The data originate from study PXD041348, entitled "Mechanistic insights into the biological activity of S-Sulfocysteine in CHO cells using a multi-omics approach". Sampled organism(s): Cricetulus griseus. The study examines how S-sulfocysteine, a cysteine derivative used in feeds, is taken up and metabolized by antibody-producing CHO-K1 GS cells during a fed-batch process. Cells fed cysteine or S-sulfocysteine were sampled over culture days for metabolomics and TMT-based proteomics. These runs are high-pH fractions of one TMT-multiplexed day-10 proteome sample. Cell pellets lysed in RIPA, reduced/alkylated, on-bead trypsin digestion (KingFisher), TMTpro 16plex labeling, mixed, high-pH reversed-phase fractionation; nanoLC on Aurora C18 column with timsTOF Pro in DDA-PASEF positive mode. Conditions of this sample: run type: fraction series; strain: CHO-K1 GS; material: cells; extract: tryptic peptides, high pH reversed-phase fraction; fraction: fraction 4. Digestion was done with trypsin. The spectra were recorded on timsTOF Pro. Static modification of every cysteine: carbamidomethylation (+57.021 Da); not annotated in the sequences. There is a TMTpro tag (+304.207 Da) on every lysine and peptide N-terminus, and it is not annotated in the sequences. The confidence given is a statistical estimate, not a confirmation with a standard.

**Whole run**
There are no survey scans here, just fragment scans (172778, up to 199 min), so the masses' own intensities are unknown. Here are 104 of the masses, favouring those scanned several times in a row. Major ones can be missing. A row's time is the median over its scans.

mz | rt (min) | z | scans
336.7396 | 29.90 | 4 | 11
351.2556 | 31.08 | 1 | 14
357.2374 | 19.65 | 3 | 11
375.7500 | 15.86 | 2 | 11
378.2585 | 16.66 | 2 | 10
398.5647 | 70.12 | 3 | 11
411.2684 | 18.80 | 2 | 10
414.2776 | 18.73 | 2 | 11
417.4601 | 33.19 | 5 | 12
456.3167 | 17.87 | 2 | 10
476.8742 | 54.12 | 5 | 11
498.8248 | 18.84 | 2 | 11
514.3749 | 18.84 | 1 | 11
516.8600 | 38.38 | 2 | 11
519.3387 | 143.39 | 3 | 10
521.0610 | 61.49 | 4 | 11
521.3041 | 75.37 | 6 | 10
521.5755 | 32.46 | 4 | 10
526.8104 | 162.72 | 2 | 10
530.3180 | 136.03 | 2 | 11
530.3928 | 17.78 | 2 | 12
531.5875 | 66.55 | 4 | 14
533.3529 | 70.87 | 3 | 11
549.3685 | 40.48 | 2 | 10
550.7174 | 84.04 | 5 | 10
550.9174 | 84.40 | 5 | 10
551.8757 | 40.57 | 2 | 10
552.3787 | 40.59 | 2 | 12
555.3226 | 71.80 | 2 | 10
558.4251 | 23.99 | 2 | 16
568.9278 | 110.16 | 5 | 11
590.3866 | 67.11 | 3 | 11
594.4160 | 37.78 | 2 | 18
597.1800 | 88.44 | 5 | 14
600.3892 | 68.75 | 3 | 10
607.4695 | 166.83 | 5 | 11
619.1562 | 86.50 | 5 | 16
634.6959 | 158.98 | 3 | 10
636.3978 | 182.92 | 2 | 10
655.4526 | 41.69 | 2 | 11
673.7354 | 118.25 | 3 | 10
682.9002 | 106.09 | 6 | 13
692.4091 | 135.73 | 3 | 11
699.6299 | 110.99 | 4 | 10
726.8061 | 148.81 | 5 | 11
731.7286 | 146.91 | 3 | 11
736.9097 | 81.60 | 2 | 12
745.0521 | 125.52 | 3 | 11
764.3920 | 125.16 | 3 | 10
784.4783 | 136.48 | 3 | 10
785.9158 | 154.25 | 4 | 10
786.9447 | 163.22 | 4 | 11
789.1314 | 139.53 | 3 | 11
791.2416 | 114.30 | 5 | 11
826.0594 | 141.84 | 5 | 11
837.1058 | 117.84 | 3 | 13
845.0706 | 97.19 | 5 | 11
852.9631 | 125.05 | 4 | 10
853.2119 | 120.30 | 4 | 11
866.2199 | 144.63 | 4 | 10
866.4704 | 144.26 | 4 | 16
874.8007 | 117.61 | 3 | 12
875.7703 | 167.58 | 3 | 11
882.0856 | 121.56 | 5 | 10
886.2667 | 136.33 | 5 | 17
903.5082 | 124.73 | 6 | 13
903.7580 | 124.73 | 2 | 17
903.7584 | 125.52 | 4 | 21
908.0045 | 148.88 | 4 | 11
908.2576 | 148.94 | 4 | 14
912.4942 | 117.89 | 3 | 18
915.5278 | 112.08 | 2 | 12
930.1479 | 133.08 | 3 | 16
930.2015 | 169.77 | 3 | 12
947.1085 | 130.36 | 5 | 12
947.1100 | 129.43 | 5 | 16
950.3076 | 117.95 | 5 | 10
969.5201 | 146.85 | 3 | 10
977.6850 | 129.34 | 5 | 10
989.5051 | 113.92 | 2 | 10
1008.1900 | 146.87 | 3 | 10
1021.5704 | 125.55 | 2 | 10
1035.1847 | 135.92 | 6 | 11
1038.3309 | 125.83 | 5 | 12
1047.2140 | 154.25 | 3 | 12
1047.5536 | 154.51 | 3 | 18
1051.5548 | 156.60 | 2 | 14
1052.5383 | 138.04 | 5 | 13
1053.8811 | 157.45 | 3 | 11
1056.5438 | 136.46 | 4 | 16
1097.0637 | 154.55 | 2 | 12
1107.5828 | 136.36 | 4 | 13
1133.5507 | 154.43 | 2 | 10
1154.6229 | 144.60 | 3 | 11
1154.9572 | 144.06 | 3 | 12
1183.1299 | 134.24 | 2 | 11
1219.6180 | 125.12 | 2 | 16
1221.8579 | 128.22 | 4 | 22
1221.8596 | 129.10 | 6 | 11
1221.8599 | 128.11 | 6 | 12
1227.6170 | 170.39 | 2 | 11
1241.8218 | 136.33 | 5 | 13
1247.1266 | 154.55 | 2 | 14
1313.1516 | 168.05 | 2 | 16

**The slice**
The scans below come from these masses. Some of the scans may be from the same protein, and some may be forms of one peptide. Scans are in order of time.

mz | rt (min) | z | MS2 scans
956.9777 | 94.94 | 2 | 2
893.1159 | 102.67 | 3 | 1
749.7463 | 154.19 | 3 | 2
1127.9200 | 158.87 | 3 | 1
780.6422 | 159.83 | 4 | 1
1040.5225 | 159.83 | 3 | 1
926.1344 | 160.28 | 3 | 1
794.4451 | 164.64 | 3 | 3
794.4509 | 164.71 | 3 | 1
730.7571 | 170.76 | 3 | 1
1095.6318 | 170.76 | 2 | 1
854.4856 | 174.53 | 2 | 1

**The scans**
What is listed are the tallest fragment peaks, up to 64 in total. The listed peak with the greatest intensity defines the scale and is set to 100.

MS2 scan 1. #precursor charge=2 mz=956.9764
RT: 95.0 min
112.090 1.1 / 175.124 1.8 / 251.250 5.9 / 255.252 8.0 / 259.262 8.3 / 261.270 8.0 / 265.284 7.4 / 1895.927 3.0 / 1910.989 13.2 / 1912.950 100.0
Marked peaks: precursor 1912.950
Match: LSLQNCSLTEAGCR
Confidence: tentative
Lower-ranked matches: none
Source protein: Ribonuclease inhibitor (Rnh1, A0A061IDQ0), if the peptide is right

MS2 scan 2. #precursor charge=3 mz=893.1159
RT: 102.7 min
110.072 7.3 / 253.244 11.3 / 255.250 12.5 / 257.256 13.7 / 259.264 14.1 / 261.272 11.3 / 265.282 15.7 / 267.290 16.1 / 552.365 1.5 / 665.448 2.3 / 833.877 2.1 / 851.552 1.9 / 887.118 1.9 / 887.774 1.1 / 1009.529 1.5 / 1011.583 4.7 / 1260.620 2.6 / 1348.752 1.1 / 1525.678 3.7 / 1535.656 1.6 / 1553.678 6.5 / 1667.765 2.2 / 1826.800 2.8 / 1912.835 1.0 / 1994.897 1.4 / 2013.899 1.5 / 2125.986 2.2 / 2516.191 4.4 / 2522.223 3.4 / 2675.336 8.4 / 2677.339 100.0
Marked peaks: y2 +TK 552.365; y3 +L 665.448; y5 +SV 851.552; y6 +C 1011.583; y9 +SHI 1348.752; b7 1009.529; b11 1553.678; b12^2+ +I 833.877; b13 +C 1826.800; b16 +SVL 2125.986; b11-H2O 1535.656; b15-H2O 1994.897; a11 1525.678; precursor-H2O^3+ 887.118; precursor 2677.339; immonium H 110.072
Match: TCSLTAACCSHICSVLTK
Confidence: good
Lower-ranked matches: none
Source protein: Ribonuclease inhibitor (Rnh1, A0A061IDQ0)

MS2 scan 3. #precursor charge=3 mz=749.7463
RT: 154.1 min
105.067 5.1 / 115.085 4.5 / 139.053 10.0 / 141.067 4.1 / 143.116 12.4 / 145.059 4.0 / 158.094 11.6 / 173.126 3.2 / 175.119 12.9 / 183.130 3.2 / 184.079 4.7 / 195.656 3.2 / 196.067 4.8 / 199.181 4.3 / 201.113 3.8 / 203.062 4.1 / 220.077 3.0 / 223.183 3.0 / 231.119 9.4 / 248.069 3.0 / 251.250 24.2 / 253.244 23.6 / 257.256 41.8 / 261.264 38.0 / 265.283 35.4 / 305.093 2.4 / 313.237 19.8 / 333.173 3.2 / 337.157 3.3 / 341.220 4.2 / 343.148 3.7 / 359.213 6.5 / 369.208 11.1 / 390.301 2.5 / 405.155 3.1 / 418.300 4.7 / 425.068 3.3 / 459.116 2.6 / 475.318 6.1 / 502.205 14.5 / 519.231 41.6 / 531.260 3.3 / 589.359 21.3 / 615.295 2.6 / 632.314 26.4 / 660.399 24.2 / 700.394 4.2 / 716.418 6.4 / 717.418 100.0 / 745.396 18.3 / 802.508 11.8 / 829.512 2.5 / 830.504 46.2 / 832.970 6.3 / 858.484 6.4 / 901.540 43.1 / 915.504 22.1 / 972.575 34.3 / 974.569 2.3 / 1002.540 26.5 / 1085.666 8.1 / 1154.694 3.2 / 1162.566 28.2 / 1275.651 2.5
Marked peaks: y1 +R 175.119; y4 +PSC 519.231; y5 +L 632.314; y6 +L 745.396; y7 +L 858.484; y8 +G 915.504; y9 +S 1002.540; y10 +C 1162.566; y11 +L 1275.651; b1 +L 418.300; b2 +G 475.318; b3 +N 589.359; b4 +A 660.399; b5 +G 717.418; b6 +I 830.504; b7 +A 901.540; b8 +A 972.575; b9 +L 1085.666; y1-NH3 158.094; y3-NH3 405.155; y4-NH3 502.205; y5-NH3 615.295; b5-NH3 700.394; a1 390.301; a6 802.508; SG internal 145.059; CS internal 248.069; CSG internal 305.093
Match: LGNAGIAALCSGLLLPSCR
Confidence: firm
Lower-ranked matches: none
Source protein: Ribonuclease inhibitor (Rnh1, A0A061IDQ0)

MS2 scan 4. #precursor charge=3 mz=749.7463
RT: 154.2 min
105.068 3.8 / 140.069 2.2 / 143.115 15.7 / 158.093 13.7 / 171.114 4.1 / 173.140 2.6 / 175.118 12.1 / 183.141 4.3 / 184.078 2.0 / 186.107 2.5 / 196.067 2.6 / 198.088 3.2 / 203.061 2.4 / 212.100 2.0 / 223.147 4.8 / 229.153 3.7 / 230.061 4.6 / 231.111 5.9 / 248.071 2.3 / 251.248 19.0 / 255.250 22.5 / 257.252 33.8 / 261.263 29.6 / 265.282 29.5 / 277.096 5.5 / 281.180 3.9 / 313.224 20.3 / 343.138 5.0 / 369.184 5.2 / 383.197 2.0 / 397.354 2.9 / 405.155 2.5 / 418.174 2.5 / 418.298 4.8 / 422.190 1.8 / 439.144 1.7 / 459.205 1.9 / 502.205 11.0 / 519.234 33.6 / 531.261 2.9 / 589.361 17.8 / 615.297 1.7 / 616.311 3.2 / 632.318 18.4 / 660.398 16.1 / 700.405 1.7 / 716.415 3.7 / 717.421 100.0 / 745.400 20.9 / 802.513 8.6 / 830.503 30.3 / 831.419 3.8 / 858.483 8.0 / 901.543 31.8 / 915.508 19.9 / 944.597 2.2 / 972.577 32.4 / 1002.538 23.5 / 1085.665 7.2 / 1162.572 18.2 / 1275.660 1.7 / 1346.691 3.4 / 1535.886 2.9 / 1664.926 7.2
Same precursor as scan 3 and at about the same time. Recurring here: that scan's y4, y5, y6, y7, y8, y9, y10 and y11.
Marked peaks: y1 +R 175.118; y4 +PSC 519.234; y5 +L 632.318; y6 +L 745.400; y7 +L 858.483; y8 +G 915.508; y9 +S 1002.538; y10 +C 1162.572; y11 +L 1275.660; y12 +A 1346.691; b1 +L 418.298; b3 +GN 589.361; b4 +A 660.398; b5 +G 717.421; b6 +I 830.503; b7 +A 901.543; b8 +A 972.577; b9 +L 1085.665; y1-NH3 158.093; y3-NH3 405.155; y4-NH3 502.205; y5-NH3 615.297; a6 802.513; GI internal 171.114; CS-H2O internal 230.061; CS internal 248.071; LCSG internal 418.174
Match: LGNAGIAALCSGLLLPSCR
Confidence: firm
Lower-ranked matches: none
Source protein: Ribonuclease inhibitor (Rnh1, A0A061IDQ0)

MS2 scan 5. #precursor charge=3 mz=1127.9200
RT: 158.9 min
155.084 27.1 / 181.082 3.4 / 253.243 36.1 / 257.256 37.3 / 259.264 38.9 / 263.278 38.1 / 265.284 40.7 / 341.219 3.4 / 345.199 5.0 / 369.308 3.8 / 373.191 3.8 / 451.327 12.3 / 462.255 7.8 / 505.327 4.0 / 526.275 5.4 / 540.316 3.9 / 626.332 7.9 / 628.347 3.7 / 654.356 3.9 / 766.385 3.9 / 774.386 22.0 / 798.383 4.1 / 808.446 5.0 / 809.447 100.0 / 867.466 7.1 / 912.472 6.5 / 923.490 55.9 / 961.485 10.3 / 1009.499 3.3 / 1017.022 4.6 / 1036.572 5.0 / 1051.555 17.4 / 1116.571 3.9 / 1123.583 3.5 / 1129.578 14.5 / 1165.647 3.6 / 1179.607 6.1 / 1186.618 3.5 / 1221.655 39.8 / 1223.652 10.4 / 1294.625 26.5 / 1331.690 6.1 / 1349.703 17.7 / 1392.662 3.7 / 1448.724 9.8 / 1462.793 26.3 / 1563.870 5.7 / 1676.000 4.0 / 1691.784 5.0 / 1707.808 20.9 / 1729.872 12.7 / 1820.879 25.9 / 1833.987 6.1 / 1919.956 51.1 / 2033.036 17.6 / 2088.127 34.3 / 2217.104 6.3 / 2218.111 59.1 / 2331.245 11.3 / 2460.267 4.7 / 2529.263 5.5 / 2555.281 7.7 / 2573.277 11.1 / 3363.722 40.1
Marked peaks: y1 +K 451.327; y4 +PTC 809.447; y5 +N 923.490; y5^2+ 462.255; y6 +Q 1051.555; y6^2+ 526.275; y8 +GL 1221.655; y9 +Q 1349.703; y10 +L 1462.793; y16 2088.127; b2 +SL 505.327; b6 1009.499; b8 +LG 1179.607; b9 +D 1294.625; b11 +PG 1448.724; b13 +VC 1707.808; b14 +L 1820.879; b15 +V 1919.956; b16 +L 2033.036; b18 +QG 2218.111; b19 +L 2331.245; b21 +QN 2573.277; y9-H2O 1331.690; b21-H2O 2555.281; VLQ internal 341.219; VCL internal 373.191; PGVCLV internal 626.332
Match: SLCTNELGDPGVCLVLQGLQNPTCK
Confidence: firm
Lower-ranked matches: none
Source protein: Ribonuclease inhibitor (Rnh1, A0A061IDQ0)

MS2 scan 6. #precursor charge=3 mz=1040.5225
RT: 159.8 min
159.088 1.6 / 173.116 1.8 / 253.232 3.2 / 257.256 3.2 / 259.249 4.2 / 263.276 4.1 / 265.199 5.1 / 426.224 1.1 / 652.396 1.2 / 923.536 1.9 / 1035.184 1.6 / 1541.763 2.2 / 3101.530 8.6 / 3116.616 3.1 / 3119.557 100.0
Marked peaks: y3 +HNR 426.224; y5 +LL 652.396; y8 +ATV 923.536; y14 1541.763; precursor 3119.557
Match: VLWLGDCDVTDNGCSSLATVLLHNR
Confidence: tentative
Lower-ranked matches: none
Source protein: Ribonuclease inhibitor (Rnh1, A0A061IDQ0), if the peptide is right

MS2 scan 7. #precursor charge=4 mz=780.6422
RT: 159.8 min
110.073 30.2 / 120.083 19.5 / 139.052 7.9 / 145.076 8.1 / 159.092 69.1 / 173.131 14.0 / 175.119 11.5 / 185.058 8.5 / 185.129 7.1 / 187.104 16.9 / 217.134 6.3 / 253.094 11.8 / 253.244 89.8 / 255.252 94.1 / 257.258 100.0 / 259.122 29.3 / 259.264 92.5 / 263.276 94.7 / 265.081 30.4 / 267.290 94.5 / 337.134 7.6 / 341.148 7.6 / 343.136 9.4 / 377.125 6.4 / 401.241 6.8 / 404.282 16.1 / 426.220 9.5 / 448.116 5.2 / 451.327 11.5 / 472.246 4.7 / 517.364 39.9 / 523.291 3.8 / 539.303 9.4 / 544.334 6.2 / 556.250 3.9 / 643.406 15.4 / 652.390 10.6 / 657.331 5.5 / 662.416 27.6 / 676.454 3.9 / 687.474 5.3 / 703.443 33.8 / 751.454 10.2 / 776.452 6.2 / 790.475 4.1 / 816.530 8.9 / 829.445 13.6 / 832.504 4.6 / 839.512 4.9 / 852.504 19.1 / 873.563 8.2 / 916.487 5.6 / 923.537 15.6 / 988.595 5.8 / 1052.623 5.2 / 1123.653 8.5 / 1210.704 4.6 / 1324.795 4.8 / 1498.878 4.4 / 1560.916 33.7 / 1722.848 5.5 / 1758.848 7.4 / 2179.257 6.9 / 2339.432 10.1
Marked peaks: y1 +R 175.119; y3 +HN 426.220; y4 +L 539.303; y5 +L 652.390; y6 +V 751.454; y7 +T 852.504; y8 +A 923.537; y10 +SL 1123.653; y11 +S 1210.704; b1 +V 404.282; b2 +L 517.364; b3 +W 703.443; b4 +L 816.530; b5 +G 873.563; GDCD internal 448.116; immonium H 110.073; immonium W 159.092
Match: VLWLGDCDVTDNGCSSLATVLLHNR
Confidence: firm
Lower-ranked matches: none
Source protein: Ribonuclease inhibitor (Rnh1, A0A061IDQ0)

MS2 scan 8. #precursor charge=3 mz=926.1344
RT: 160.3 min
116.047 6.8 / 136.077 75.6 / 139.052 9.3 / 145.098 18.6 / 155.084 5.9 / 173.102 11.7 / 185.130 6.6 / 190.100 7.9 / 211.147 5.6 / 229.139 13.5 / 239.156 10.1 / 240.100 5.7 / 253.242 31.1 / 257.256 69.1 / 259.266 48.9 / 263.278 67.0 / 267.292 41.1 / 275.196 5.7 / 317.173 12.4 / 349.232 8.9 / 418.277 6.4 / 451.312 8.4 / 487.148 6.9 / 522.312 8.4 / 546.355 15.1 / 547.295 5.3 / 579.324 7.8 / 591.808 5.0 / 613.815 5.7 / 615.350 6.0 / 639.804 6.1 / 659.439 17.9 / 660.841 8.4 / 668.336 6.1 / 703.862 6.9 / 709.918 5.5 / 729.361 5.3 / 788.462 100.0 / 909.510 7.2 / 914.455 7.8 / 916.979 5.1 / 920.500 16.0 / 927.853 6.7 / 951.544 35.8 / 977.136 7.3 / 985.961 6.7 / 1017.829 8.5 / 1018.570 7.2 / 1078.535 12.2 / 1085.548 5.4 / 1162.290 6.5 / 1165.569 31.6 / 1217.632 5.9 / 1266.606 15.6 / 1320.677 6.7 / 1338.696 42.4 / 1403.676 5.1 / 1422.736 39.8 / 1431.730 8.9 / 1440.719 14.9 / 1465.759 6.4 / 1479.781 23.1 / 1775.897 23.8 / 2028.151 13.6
Marked peaks: y5 579.324; y9 1078.535; y10 +S 1165.569; y11 +T 1266.606; b2 +LQ 546.355; b3 +L 659.439; b5 +EY 951.544; b8 +CNL 1338.696; y17-H2O^2+ 985.961; b8-H2O 1320.677; b9-NH3 1422.736; PLASVF internal 615.350; immonium Y 136.077
Match: LQLEYCNLTATSCEPLASVFR
Confidence: good
Lower-ranked matches: none
Source protein: Ribonuclease inhibitor (Rnh1, A0A061IDQ0)

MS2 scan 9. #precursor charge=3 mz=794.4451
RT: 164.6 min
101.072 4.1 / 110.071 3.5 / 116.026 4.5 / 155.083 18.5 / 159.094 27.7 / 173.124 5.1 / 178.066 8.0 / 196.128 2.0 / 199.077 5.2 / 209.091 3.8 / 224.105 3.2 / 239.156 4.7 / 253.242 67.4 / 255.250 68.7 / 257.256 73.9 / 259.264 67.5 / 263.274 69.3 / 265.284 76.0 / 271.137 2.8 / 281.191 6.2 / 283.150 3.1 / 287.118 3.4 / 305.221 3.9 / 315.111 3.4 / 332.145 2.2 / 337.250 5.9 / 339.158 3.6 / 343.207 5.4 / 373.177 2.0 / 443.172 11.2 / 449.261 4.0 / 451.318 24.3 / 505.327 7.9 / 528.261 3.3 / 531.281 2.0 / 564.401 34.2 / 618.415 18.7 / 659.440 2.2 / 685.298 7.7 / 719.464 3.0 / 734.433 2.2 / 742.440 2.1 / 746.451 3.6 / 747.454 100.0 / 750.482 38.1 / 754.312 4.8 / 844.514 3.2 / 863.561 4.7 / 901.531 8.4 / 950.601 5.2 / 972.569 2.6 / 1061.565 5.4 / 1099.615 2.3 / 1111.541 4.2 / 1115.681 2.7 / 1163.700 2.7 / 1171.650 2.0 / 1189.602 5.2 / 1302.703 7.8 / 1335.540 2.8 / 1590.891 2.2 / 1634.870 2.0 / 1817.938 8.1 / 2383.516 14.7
Marked peaks: y1 +K 451.318; y2 +I 564.401; y3 +W 750.482; y4 +L 863.561; y5 +S 950.601; y11 1634.870; b2 +SL 505.327; b3 +L 618.415; b4 +E 747.454; b5 +P 844.514; b6 +G 901.531; b7 +C 1061.565; b8 +Q 1189.602; b9 +L 1302.703; b13 1817.938; a4 719.464; PGC internal 315.111; PGCQ internal 443.172; PGCQLE internal 685.298; immonium Q 101.072; immonium W 159.094
Match: SLLEPGCQLESLWIK
Confidence: firm
Lower-ranked matches: none
Source protein: Ribonuclease inhibitor (Rnh1, A0A061IDQ0)

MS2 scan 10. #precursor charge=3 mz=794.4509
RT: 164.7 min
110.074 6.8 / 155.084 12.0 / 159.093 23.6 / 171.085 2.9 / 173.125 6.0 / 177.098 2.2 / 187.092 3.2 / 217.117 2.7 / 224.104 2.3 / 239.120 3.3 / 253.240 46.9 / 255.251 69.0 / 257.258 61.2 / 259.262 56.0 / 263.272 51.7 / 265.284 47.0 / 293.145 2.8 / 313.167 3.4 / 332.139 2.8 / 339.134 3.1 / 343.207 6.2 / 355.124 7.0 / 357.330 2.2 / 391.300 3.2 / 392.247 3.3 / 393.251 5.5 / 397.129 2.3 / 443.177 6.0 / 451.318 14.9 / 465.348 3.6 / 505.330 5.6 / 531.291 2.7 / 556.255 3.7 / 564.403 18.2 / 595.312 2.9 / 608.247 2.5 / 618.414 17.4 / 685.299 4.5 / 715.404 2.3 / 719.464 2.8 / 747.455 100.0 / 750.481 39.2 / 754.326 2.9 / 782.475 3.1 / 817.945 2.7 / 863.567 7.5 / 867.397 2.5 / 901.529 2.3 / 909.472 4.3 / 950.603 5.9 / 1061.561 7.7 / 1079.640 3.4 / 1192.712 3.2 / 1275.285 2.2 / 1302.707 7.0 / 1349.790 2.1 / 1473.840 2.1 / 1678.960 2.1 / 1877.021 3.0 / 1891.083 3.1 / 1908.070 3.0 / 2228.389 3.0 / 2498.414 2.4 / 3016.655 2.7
Same precursor as scan 9 and at about the same time. Shared peaks include that scan's b6, b7, b9, y1, y2, y3, y4 and y5.
Marked peaks: y1 +K 451.318; y2 +I 564.403; y3 +W 750.481; y4 +L 863.567; y5 +S 950.603; y6 +E 1079.640; y7 +L 1192.712; y11^2+ 817.945; y13 +LE 1877.021; b1 +S 392.247; b2 +L 505.330; b3 +L 618.414; b4 +E 747.455; b6 +PG 901.529; b7 +C 1061.561; b9 +QL 1302.707; a4 719.464; PGCQL internal 556.255; PGCQLE internal 685.299; immonium W 159.093
Match: SLLEPGCQLESLWIK
Confidence: firm
Lower-ranked matches: none
Source protein: Ribonuclease inhibitor (Rnh1, A0A061IDQ0)

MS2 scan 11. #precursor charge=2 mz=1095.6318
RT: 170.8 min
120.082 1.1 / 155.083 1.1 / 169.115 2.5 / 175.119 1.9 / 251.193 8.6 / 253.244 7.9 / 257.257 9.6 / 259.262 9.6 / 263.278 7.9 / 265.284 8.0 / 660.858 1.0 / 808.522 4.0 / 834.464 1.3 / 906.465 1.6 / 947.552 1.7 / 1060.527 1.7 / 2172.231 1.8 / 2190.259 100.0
Marked peaks: y1 +R 175.119; b4 834.464; b5 +L 947.552; precursor 2190.259
Match: WTELLPLIQQYQVVR
Confidence: tentative
Lower-ranked matches: none
Source protein: Ribonuclease inhibitor (Rnh1, A0A061IDQ0), if the peptide is right

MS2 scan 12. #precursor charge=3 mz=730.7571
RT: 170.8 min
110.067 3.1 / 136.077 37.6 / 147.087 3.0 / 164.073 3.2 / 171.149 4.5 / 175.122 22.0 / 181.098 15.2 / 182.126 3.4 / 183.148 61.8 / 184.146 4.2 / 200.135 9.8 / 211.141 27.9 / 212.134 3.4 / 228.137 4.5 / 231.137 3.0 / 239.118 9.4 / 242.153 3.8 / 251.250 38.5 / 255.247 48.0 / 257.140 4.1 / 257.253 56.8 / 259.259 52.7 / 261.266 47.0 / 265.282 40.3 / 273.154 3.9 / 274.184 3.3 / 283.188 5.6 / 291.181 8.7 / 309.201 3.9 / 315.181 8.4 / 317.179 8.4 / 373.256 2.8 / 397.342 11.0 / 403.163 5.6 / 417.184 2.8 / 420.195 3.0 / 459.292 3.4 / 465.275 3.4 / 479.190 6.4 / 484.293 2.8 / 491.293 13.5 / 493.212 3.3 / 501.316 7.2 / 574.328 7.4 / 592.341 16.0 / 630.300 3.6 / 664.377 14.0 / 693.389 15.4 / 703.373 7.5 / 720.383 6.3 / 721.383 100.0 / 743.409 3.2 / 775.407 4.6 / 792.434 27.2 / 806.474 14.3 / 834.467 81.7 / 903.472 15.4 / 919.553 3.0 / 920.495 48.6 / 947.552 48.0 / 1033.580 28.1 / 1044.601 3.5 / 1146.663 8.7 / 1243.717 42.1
Marked peaks: y2 +VR 274.184; y3 +V 373.256; y4 +Q 501.316; y5 +Y 664.377; y6 +Q 792.434; y7 +Q 920.495; y8 +I 1033.580; y9 +L 1146.663; y10 +P 1243.717; b1 +W 491.293; b2 +T 592.341; b3 +E 721.383; b4 +L 834.467; b5 +L 947.552; b6 +P 1044.601; y6-NH3 775.407; y7-NH3 903.472; b2-H2O 574.328; b3-H2O 703.373; a3 693.389; a4 806.474; a5 919.553; PLIQQY internal 743.409; immonium Y 136.077
Match: WTELLPLIQQYQVVR
Confidence: firm
Lower-ranked matches: none
Source protein: Ribonuclease inhibitor (Rnh1, A0A061IDQ0)

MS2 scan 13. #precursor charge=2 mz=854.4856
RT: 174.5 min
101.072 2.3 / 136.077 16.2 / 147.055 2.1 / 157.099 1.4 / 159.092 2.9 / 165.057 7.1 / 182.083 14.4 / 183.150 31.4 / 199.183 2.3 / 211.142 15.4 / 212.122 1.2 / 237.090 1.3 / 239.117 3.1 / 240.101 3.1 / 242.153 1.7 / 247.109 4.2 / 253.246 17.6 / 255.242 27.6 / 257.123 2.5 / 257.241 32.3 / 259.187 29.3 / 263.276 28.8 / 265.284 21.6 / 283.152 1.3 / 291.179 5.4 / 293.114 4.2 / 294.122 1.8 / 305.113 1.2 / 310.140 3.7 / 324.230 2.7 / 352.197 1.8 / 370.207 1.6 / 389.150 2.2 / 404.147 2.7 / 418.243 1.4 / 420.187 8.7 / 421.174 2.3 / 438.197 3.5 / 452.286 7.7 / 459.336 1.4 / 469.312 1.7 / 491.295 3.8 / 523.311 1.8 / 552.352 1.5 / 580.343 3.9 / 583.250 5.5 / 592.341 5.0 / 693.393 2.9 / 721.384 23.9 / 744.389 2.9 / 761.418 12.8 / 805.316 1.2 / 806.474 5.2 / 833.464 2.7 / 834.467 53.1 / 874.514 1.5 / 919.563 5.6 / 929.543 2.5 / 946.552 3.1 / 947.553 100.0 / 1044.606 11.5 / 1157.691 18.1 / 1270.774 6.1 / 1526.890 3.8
Against scan 12, this peptide measures about 482.29 Da lighter. Shared peaks include scan 12's b1, b2, b3, b4, b5 and b6. Moved by the same mass: scan 12's y5 to 182.083 (y1 here), y6 to 310.140 (y2 here), y7 to 438.197 (y3 here), y10 to 761.418 (y6 here).
Marked peaks: y1 +Y 182.083; y2 +Q 310.140; y3 +Q 438.197; y6 +PLI 761.418; b1 +W 491.295; b2 +T 592.341; b3 +E 721.384; b4 +L 834.467; b5 +L 947.553; b6 +P 1044.606; b7 +L 1157.691; b8 +I 1270.774; b10 +QQ 1526.890; y2-NH3 293.114; y3-H2O 420.187; y3-NH3 421.174; y6-NH3 744.389; b5-H2O 929.543; a3 693.393; a4 806.474; a5 919.563; QQ internal 257.123; LLP internal 324.230; IQQ internal 370.207; PLIQ internal 452.286; PLIQQ internal 580.343; immonium Q 101.072; immonium Y 136.077; immonium W 159.092
Match: WTELLPLIQQY
Confidence: firm
Lower-ranked matches: none
Source protein: Ribonuclease inhibitor (Rnh1, A0A061IDQ0)

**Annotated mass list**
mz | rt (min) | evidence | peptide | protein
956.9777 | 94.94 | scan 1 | LSLQNCSLTEAGCR (uncertain) | Rnh1, if the peptide is right
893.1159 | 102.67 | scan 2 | TCSLTAACCSHICSVLTK | Rnh1
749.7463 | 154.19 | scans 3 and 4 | LGNAGIAALCSGLLLPSCR | Rnh1
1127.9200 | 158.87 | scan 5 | SLCTNELGDPGVCLVLQGLQNPTCK | Rnh1
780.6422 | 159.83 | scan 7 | VLWLGDCDVTDNGCSSLATVLLHNR | Rnh1
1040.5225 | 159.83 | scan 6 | VLWLGDCDVTDNGCSSLATVLLHNR (uncertain) | Rnh1, if the peptide is right
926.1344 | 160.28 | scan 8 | LQLEYCNLTATSCEPLASVFR | Rnh1
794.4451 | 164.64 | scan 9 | SLLEPGCQLESLWIK | Rnh1
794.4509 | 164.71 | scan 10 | SLLEPGCQLESLWIK | Rnh1
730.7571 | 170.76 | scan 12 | WTELLPLIQQYQVVR | Rnh1
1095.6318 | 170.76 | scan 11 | WTELLPLIQQYQVVR (uncertain) | Rnh1, if the peptide is right
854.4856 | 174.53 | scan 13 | WTELLPLIQQY | Rnh1

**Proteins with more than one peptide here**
- Scans 2, 3, 4, 5, 7, 8, 9, 10, 12 and 13: 8 peptides of Ribonuclease inhibitor (Rnh1, A0A061IDQ0). These scans cover residues 53-67, 95-119, 180-200, 272-290, 340-372 and 407-431 of its 494 residues. Scans 1, 6 and 11 may belong here too.